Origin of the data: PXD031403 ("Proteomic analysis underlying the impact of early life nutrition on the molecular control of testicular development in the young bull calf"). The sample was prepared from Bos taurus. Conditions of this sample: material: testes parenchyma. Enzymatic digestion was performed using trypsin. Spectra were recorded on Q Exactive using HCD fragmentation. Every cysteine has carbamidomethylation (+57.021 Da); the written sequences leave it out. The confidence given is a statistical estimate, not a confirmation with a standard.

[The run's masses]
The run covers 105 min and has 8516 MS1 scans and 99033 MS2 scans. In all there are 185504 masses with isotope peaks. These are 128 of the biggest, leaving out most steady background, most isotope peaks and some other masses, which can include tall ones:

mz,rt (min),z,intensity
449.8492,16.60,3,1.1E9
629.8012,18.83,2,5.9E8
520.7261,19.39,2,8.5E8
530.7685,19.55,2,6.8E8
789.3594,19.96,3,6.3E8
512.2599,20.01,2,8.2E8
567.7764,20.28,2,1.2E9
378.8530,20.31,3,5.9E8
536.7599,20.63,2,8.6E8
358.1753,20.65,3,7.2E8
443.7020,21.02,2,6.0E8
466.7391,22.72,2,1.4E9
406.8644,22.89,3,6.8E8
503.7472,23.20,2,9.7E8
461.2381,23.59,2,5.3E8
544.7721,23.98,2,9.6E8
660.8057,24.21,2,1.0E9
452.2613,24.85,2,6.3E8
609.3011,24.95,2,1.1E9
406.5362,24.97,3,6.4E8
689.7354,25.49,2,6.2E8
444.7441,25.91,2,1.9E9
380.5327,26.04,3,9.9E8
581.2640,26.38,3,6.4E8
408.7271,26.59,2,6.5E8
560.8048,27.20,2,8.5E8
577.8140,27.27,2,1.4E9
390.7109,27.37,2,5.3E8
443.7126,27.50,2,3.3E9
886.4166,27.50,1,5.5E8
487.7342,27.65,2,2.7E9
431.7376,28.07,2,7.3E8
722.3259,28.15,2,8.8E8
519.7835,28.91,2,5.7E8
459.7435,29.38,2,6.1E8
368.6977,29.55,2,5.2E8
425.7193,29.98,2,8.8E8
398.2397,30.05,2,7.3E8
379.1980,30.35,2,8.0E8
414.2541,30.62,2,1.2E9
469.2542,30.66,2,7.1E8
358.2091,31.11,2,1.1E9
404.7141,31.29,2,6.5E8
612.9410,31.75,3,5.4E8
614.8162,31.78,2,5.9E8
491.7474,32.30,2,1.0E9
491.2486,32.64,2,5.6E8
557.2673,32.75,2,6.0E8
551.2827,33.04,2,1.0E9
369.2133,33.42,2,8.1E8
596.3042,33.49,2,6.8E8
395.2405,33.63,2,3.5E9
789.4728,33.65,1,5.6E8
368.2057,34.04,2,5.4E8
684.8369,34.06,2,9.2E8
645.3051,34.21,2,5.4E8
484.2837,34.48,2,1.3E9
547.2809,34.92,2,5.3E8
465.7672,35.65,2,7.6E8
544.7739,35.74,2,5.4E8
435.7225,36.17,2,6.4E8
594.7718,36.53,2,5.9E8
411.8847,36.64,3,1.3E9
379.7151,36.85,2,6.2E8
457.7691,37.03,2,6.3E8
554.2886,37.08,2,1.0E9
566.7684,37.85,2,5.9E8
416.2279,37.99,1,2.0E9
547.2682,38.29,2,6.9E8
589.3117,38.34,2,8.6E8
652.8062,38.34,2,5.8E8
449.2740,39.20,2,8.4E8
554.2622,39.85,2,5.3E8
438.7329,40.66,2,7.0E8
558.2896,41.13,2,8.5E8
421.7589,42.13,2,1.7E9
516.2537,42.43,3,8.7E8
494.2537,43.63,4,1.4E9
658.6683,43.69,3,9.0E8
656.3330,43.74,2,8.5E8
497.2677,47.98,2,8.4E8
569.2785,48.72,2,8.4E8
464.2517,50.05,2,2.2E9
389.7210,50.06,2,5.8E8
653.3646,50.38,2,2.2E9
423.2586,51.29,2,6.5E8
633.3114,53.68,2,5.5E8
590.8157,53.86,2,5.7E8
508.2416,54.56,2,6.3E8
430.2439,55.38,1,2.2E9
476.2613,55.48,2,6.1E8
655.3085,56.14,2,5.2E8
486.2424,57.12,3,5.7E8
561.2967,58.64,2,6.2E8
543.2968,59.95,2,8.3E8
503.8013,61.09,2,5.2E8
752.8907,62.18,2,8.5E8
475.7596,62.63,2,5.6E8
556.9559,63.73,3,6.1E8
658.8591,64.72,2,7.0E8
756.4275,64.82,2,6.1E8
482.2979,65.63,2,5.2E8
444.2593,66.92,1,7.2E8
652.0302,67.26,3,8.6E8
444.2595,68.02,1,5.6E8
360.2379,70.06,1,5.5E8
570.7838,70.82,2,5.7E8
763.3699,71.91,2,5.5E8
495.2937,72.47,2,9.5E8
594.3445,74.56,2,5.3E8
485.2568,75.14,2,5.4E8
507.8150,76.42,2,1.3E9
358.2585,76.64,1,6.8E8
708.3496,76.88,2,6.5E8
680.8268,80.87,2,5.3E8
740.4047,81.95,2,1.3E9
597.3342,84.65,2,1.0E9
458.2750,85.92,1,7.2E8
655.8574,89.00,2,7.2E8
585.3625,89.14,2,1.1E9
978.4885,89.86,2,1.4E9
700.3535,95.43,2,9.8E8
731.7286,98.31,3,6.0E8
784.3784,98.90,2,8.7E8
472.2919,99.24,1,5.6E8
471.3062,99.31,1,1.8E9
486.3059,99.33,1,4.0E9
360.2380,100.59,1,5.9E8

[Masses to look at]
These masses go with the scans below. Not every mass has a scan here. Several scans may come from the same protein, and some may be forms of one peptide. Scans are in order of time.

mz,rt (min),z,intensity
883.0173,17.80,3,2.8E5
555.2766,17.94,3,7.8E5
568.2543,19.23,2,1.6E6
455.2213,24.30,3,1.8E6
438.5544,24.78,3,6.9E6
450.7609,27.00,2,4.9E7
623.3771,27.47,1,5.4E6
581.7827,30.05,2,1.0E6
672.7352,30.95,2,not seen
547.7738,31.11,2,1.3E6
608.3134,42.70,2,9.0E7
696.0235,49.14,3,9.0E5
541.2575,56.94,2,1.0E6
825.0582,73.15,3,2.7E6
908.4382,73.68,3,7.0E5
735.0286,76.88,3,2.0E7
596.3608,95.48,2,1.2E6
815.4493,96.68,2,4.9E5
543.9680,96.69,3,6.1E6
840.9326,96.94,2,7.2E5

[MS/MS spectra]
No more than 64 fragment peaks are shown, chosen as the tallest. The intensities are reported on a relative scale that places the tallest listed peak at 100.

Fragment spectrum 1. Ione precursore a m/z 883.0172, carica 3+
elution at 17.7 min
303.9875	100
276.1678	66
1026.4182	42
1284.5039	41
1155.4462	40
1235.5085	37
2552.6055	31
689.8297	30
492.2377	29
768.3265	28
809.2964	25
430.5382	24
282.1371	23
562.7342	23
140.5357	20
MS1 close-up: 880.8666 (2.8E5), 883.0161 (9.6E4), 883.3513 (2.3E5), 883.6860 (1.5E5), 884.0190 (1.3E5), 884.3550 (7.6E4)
Possible sequences:
1. ESRQEEM[+15.9949]NSQQEEEEM[+15.9949]ETDTR [90%]
Source protein: Splicing factor 3b subunit 2 (SF3B2, F1MC31)
Ion assignments: 276.1678 [y2], 492.2377 [y4], 768.3265 [y6], 1026.4182 [y8], 1155.4462 [y9], 1235.5085 [b10], 1284.5039 [y10]

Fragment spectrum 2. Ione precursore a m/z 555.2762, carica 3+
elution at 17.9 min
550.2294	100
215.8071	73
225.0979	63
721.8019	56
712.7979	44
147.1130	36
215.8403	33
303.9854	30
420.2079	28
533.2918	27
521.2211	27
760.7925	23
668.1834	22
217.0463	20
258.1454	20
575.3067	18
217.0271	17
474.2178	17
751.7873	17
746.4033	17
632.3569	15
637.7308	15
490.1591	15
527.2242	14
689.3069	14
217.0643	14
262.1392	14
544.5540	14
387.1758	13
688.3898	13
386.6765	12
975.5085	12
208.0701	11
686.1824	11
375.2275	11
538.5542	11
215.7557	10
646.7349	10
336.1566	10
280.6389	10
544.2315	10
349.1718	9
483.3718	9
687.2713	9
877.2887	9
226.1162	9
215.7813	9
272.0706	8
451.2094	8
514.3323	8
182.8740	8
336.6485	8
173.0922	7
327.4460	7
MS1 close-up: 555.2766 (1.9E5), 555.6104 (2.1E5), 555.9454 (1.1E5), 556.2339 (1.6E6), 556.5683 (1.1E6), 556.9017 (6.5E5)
Possible sequences:
1. HHQASQTQNVIASDK [99%]
Source protein: Zinc transporter ZIP9 (SLC39A9, A0AAA9TDI4)
Ion assignments: 147.1130 [y1], 258.1454 [y5-H2O++], 262.1392 [y2], 336.1566 [b6-H2O++], 336.6485 [b6-NH3++], 349.1718 [y3], 386.6765 [b7-H2O++], 420.2079 [y4], 474.2178 [b4], 533.2918 [y5], 632.3569 [y6], 689.3069 [b6], 746.4033 [y7], 975.5085 [y9]

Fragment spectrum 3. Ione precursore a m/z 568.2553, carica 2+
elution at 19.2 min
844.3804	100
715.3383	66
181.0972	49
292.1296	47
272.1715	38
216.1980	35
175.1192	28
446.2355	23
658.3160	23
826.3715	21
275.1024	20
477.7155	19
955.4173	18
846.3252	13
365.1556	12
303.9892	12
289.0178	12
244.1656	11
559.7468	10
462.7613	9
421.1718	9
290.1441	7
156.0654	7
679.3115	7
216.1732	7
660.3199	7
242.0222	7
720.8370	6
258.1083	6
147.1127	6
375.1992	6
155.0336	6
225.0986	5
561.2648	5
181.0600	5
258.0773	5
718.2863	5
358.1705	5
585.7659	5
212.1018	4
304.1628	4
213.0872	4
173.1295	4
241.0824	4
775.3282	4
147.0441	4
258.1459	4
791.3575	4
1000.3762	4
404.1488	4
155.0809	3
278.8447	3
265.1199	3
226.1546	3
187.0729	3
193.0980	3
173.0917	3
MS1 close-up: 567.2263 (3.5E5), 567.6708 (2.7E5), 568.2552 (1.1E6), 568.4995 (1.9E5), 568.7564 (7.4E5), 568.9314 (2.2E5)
Possible sequences:
1. YQEGPDAAER [99%]
Source protein: G-protein-signaling modulator 1 (GPSM1, A0A3Q1MKT3)
Ion assignments: 155.0809 [GP internal], 175.1192 [y1], 187.0729 [EG internal], 213.0872 [PD internal], 258.1083 [QE internal], 275.1024 [b2-NH3], 292.1296 [b2], 304.1628 [y2], 358.1705 [y7++], 375.1992 [y3], 404.1488 [b3-NH3], 421.1718 [b3], 446.2355 [y4], 477.7155 [y9-H2O++], 559.7468 [prec-NH3++], 561.2648 [y5], 658.3160 [y6], 715.3383 [y7], 826.3715 [y8-H2O], 844.3804 [y8], 955.4173 [y9-NH3]

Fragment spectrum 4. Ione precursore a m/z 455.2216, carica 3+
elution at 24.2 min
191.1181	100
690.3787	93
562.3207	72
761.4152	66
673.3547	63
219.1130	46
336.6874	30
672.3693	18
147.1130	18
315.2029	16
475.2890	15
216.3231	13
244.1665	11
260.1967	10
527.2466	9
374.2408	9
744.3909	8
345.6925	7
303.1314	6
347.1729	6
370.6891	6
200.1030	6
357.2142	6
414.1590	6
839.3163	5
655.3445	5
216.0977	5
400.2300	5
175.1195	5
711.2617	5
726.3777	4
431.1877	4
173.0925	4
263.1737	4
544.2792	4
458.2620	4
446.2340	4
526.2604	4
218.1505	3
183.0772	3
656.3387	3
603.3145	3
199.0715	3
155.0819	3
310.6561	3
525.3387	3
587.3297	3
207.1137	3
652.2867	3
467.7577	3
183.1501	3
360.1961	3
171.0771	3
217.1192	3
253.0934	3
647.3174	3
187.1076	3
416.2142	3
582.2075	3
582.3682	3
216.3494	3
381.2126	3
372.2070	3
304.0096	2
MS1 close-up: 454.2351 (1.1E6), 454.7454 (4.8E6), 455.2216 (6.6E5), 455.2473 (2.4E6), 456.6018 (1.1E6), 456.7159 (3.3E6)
Possible sequences:
1. AEDHEEAGPLPAK [90%]
Source protein: Transmembrane protein 59 (TMEM59, Q3T0Q2)
Ion assignments: 147.1130 [y1], 173.0925 [a2], 183.0772 [b2-H2O], 218.1505 [y2], 263.1737 [y5++], 315.2029 [y3], 525.3387 [y5], 582.3682 [y6], 711.2617 [b6], 839.3163 [b8]

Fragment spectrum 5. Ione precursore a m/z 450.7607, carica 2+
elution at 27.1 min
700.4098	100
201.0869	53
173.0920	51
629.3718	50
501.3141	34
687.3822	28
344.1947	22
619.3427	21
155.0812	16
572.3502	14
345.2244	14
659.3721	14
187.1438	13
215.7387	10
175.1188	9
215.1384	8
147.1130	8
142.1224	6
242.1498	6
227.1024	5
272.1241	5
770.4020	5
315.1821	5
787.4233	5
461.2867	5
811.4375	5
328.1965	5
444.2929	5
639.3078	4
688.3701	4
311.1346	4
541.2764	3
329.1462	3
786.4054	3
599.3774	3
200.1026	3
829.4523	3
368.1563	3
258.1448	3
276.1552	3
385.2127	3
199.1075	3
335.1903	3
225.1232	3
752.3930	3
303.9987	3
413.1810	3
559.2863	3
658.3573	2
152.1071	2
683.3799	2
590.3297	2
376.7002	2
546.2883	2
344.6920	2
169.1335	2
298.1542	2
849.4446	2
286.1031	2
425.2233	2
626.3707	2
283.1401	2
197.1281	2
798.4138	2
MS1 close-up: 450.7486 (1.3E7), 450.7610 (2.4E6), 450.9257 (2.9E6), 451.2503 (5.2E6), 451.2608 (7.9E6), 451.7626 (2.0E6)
Possible sequences:
1. IQIQEAAK [80%]
2. LQEAVNVK [10%]
Different peptides fit this precursor.
Source protein: Testican-2 (SPOCK2, A0AAA9TT86), if the peptide is right
Ion assignments (best match): 147.1130 [y1], 225.1232 [b2-NH3], 242.1498 [b2], 385.2127 [y7-H2O++], 546.2883 [y5], 659.3721 [y6], 770.4020 [y7-NH3], 787.4233 [y7]

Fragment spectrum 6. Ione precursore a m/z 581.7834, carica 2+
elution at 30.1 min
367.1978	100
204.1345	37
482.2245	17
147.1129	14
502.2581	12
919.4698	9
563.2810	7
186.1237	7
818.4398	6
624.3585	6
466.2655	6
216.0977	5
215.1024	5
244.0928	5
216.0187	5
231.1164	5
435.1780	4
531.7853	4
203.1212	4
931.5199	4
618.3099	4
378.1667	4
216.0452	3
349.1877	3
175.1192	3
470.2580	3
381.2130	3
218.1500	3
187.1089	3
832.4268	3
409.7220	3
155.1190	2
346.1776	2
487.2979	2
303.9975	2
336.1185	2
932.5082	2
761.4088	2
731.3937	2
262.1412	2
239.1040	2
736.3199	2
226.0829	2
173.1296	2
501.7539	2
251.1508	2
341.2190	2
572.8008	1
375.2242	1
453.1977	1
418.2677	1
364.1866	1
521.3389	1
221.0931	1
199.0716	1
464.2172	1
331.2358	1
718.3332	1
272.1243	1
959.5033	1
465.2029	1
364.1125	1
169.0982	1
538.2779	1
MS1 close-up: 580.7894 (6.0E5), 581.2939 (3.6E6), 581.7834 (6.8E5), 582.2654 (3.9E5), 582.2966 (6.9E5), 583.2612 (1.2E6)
Possible sequences:
1. NESTIDQIDK [90%]
Source protein: protein-tyrosine-phosphatase (PTPN12, A0A3Q1M0B4)
Ion assignments: 147.1129 [y1], 216.0977 [a2], 226.0829 [b2-H2O], 244.0928 [b2], 262.1412 [y2], 375.2242 [y3], 618.3099 [y5], 731.3937 [y6], 919.4698 [y8]

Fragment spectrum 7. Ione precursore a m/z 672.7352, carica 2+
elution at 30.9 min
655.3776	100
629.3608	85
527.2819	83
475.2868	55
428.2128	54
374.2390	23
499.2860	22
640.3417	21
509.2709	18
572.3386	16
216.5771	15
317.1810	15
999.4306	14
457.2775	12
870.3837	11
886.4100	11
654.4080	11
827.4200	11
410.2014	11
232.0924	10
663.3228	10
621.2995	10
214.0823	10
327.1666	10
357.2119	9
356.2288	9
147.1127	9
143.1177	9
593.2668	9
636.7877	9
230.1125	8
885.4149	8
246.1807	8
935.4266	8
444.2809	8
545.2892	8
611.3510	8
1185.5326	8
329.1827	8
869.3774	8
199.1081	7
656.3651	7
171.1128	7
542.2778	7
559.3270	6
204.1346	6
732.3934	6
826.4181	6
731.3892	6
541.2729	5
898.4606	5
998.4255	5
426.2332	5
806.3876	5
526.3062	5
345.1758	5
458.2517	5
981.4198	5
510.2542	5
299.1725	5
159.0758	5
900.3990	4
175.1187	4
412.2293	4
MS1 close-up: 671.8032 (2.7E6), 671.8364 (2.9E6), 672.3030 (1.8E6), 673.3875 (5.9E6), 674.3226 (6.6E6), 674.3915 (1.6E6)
Possible sequences: not identified

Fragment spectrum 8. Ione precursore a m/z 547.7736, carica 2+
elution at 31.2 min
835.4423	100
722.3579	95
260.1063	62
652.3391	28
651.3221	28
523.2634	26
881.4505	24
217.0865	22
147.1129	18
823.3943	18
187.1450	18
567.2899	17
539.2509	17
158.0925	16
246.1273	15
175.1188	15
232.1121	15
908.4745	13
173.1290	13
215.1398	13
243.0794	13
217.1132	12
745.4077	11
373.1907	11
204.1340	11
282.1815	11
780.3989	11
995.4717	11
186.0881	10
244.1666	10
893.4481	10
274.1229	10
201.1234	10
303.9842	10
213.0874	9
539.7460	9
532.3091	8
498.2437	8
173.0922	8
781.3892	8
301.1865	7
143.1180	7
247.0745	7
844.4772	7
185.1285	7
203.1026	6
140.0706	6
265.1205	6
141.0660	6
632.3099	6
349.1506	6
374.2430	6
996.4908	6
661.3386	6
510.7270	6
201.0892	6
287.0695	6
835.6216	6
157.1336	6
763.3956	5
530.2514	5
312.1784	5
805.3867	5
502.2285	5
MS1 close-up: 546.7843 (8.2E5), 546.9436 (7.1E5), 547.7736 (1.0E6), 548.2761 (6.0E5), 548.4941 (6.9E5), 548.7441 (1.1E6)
Possible sequences:
1. VCIAQGYQR [99%]
Source protein: Testican-2 (SPOCK2, A0AAA9TT86)
Ion assignments: 157.1336 [IA-CO internal], 158.0925 [y1-NH3], 175.1188 [y1], 185.1285 [IA internal], 186.0881 [QG internal], 232.1121 [a2], 246.1273 [CI-CO internal], 260.1063 [b2], 274.1229 [CI internal], 349.1506 [QGY internal], 373.1907 [b3], 498.2437 [y8++], 523.2634 [y4], 651.3221 [y5], 722.3579 [y6], 835.4423 [y7], 995.4717 [y8]

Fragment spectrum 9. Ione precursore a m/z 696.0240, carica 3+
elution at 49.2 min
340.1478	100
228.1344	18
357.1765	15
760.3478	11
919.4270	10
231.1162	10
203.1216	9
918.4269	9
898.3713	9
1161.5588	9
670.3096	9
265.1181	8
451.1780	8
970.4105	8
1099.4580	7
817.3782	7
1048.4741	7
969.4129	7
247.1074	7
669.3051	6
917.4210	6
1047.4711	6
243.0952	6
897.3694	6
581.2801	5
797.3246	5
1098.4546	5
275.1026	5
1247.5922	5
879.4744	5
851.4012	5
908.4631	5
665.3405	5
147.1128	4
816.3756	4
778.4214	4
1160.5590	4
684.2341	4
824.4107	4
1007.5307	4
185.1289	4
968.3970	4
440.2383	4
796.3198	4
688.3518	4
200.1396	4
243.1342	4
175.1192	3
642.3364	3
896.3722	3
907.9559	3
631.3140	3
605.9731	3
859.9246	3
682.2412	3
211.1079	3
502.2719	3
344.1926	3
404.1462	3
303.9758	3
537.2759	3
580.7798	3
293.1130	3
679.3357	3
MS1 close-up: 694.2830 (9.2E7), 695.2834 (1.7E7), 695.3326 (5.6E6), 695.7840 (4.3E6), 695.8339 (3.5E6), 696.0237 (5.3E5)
Possible sequences:
1. LASPAAAEKPDLAGYEAQGAR [90%]
Source protein: G-protein-signaling modulator 1 (GPSM1, A0A3Q1MKT3)
Ion assignments: 175.1192 [y1], 185.1289 [b2], 502.2719 [y5], 631.3140 [y6], 688.3518 [y13++], 851.4012 [y8], 907.9559 [y18++], 908.4631 [y18++ M+1], 1247.5922 [y12]

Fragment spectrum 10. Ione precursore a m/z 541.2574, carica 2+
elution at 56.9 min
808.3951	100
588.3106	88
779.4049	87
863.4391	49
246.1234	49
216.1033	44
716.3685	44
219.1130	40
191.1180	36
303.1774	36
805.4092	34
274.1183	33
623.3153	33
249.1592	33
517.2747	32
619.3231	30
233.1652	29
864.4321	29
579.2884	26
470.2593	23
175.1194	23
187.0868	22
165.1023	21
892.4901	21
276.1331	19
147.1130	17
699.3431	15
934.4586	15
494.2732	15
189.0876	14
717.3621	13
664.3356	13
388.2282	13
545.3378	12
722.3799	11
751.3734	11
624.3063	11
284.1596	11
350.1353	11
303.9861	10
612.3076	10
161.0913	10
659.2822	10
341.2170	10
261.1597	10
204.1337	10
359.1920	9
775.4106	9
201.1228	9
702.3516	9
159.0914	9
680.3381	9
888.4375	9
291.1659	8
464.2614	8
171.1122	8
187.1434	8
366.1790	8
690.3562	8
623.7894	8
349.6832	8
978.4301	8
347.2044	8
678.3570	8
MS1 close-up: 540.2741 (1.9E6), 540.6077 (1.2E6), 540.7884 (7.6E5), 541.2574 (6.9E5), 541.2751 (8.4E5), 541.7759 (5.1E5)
Possible sequences:
1. SWGSFVDQR [99%]
Source protein: Prenylated Rab acceptor protein 1 (RABAC1, Q1RMH4)
Ion assignments: 159.0914 [imm(W)], 175.1194 [y1], 246.1234 [a2], 274.1183 [b2], 303.1774 [y2], 517.2747 [y4], 664.3356 [y5], 751.3734 [y6], 808.3951 [y7]
Likely also present: FAFQAEVNR, charge 2, m/z 541.28; its peaks: 219.1130 [b2], 366.1790 [b3], 388.2282 [y3], 588.3106 [y5], 716.3685 [y6], 863.4391 [y7]

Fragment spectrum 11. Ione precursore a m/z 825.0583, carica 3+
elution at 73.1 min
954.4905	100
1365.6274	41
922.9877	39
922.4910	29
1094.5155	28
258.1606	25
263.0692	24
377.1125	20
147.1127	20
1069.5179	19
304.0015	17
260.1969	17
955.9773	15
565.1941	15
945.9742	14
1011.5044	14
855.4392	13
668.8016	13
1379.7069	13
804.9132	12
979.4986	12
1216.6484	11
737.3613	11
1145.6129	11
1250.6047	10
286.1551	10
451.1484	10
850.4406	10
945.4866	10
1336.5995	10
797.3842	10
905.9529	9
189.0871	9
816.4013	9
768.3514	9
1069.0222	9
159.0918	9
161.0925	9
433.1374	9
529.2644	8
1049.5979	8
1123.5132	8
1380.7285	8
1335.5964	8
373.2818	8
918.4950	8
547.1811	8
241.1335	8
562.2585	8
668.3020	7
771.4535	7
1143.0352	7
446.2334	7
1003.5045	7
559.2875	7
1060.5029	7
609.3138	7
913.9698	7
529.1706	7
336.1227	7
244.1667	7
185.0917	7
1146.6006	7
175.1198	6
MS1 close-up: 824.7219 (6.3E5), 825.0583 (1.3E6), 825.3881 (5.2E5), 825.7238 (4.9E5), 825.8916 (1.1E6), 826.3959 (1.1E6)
Possible sequences: unidentified

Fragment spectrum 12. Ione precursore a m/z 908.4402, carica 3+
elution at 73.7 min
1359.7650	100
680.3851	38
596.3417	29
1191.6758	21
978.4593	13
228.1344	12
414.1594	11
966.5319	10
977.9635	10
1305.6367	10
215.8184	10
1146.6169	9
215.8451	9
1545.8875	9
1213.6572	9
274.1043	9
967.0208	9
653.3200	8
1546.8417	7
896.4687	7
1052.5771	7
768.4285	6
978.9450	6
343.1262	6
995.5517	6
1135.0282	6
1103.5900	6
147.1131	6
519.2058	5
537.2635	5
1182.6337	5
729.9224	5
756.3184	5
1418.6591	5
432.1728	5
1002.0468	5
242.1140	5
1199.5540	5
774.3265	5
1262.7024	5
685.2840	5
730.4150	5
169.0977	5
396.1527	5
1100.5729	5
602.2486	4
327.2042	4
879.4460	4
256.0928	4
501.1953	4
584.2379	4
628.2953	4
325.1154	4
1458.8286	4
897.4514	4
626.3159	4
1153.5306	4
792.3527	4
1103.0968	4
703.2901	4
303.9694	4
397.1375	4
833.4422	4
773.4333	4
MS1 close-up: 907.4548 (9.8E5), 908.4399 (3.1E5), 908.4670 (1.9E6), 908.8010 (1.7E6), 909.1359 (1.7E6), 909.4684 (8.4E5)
Possible sequences: unknown

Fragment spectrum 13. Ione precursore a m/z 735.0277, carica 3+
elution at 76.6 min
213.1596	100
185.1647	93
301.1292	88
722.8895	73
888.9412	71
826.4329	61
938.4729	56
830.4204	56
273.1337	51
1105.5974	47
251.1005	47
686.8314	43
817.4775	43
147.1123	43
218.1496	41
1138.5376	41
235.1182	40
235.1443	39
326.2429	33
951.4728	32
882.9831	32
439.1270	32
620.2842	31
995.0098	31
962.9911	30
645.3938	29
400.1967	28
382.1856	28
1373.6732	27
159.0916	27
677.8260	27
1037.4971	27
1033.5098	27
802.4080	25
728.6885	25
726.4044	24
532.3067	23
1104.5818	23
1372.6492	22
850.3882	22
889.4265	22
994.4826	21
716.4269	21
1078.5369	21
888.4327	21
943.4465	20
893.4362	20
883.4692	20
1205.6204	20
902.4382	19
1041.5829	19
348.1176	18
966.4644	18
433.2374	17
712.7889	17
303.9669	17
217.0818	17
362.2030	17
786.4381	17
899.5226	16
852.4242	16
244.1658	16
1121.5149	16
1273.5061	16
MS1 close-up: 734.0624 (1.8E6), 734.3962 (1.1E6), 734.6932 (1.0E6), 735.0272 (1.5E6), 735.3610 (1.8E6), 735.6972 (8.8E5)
Possible sequences:
1. DYCLGPTHEEAITALVASQK [99%]
Source protein: Probable proline--tRNA ligase, mitochondrial (PARS2, A0AAA9T877)
Ion assignments: 147.1123 [y1], 251.1005 [a2], 362.2030 [y3], 433.2374 [y4], 439.1270 [b3], 532.3067 [y5], 645.3938 [y6], 716.4269 [y7], 817.4775 [y8], 826.4329 [y16++], 882.9831 [y17++], 962.9911 [y18++], 1273.5061 [b11]
Likely also present: HYVYGPIPHTFEEEWVAK, charge 3, m/z 734.69; its peaks: 218.1496 [y2], 301.1292 [b2], 400.1967 [b3], 620.2842 [b5], 830.4204 [b7], 1037.4971 [y8], 1138.5376 [y9], 1372.6492 [y11]

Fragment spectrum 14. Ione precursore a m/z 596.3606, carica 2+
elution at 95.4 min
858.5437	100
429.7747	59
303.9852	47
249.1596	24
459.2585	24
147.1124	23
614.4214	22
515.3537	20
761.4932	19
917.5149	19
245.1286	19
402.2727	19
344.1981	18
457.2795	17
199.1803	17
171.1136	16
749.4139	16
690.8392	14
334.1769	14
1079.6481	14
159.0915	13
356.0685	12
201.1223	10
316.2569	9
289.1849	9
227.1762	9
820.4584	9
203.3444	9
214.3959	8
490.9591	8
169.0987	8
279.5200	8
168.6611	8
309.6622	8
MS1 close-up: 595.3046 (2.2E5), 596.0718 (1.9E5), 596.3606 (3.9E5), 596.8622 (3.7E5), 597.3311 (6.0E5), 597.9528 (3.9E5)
Possible sequences:
1. LGYPFVIIAAK [99%]
Source protein: Probable proline--tRNA ligase, mitochondrial (PARS2, A0AAA9T877)
Ion assignments: 147.1124 [y1], 171.1136 [b2], 199.1803 [II-CO internal], 201.1223 [y2-NH3], 227.1762 [II internal], 245.1286 [PF internal], 289.1849 [y3], 334.1769 [b3], 344.1981 [PFV internal], 402.2727 [y4], 429.7747 [y8++], 457.2795 [PFVI internal], 515.3537 [y5], 614.4214 [y6], 761.4932 [y7], 858.5437 [y8]

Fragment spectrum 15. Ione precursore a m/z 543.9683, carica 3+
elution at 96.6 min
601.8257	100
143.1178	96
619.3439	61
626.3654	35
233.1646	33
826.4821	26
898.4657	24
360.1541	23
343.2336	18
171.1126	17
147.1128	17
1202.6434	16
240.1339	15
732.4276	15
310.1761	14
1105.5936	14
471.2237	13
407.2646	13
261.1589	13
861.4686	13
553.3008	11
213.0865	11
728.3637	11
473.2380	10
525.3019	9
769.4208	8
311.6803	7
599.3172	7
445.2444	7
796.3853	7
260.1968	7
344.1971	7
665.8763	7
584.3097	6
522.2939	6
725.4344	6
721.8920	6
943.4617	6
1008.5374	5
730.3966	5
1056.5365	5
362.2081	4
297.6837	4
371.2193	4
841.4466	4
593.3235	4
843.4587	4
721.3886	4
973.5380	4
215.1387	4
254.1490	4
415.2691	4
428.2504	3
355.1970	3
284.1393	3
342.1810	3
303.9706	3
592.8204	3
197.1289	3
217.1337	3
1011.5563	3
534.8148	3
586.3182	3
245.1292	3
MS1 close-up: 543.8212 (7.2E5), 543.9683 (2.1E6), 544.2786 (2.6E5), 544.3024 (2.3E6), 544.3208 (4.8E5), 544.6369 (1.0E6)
Possible sequences:
1. GIEKPPFELPDFIK [99%]
Source protein: Splicing factor 3b subunit 2 (SF3B2, F1MC31)
Ion assignments: 143.1178 [a2], 147.1128 [y1], 171.1126 [b2], 213.0865 [PD internal], 217.1337 [PF-CO internal], 245.1292 [PF internal], 254.1490 [b5-H2O++], 260.1968 [y2], 310.1761 [y5++], 311.6803 [b6++], 342.1810 [PPF internal], 355.1970 [EKP internal], 360.1541 [PDF internal], 407.2646 [y3], 428.2504 [b4], 471.2237 [PPFE internal], 473.2380 [LPDF internal], 522.2939 [y4], 525.3019 [b5], 553.3008 [y9++], 584.3097 [PPFEL internal], 592.8204 [y10-H2O++], 593.3235 [y10-H2O++ M+1], 601.8257 [y10++], 619.3439 [y5], 665.8763 [y11++], 721.3886 [y12-H2O++], 721.8920 [y12-H2O++ M+1], 730.3966 [y12++], 732.4276 [y6], 769.4208 [b7], 843.4587 [y7-H2O], 861.4686 [y7], 898.4657 [b8], 1008.5374 [y8], 1011.5563 [b9], 1105.5936 [y9], 1202.6434 [y10]
Likely also present: LFTVPWPVK, charge 2, m/z 543.82; its peaks: 261.1589 [b2], 343.2336 [y3], 362.2081 [b3], 626.3654 [y5], 725.4344 [y6], 826.4821 [y7]

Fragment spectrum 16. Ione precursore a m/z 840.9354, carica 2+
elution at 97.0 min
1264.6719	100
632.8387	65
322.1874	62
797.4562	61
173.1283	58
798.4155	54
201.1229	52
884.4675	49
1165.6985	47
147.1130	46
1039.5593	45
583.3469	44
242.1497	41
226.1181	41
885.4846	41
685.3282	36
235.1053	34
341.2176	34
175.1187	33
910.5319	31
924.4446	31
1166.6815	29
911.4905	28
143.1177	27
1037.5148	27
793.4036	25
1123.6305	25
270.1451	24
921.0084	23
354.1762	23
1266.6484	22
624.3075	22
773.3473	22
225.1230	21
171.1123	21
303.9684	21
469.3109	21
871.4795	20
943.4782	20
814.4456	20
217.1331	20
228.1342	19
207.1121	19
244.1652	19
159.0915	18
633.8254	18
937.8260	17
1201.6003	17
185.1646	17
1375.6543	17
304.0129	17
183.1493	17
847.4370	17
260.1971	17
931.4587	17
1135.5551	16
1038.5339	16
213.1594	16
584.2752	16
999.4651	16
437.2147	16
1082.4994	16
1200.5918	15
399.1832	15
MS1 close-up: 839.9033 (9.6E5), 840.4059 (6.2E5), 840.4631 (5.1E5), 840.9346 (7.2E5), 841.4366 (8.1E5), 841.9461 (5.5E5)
Possible sequences:
1. SLSEPQQILTFDFR [99%]
Source protein: Protein arginine N-methyltransferase 7 (PRMT7, A6QQV6)
Ion assignments: 173.1283 [a2], 175.1187 [y1], 201.1229 [b2], 270.1451 [b3-H2O], 322.1874 [y2], 354.1762 [PQQ internal], 399.1832 [b4-H2O], 437.2147 [y3], 584.2752 [y4], 624.3075 [b6-H2O], 632.8387 [y10++], 685.3282 [y5], 798.4155 [y6], 911.4905 [y7], 1039.5593 [y8], 1264.6719 [y10]

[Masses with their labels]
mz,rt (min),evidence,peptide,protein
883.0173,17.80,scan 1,ESRQEEM[+15.9949]NSQQEEEEM[+15.9949]ETDTR,SF3B2
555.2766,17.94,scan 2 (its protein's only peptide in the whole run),HHQASQTQNVIASDK,SLC39A9 (rests on one peptide)
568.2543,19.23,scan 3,YQEGPDAAER,GPSM1
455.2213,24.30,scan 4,AEDHEEAGPLPAK,TMEM59
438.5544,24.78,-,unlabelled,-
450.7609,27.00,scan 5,IQIQEAAK (uncertain),"SPOCK2, if the peptide is right"
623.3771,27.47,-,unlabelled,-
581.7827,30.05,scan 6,NESTIDQIDK,PTPN12
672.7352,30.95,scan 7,unlabelled,-
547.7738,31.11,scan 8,VCIAQGYQR,SPOCK2
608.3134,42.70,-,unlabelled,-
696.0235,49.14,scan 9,LASPAAAEKPDLAGYEAQGAR,GPSM1
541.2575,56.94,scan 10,SWGSFVDQR,RABAC1
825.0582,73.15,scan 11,unlabelled,-
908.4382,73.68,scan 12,unlabelled,-
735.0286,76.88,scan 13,DYCLGPTHEEAITALVASQK,PARS2
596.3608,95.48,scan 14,LGYPFVIIAAK,PARS2
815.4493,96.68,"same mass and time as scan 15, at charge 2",GIEKPPFELPDFIK,SF3B2
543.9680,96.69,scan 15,GIEKPPFELPDFIK,SF3B2
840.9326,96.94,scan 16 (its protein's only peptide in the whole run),SLSEPQQILTFDFR,PRMT7 (rests on one peptide)

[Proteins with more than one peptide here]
- Scans 1 and 15: 2 peptides of Splicing factor 3b subunit 2 (SF3B2, F1MC31). These scans cover residues 281-301 and 516-529 of its 895 residues.
- Scans 3 and 9: 2 peptides of G-protein-signaling modulator 1 (GPSM1, A0A3Q1MKT3). These scans cover residues 414-434 and 484-493 of its 705 residues.
- Scans 13 and 14: 2 peptides of Probable proline--tRNA ligase, mitochondrial (PARS2, A0AAA9T877). These scans cover residues 151-170 and 428-438 of its 475 residues.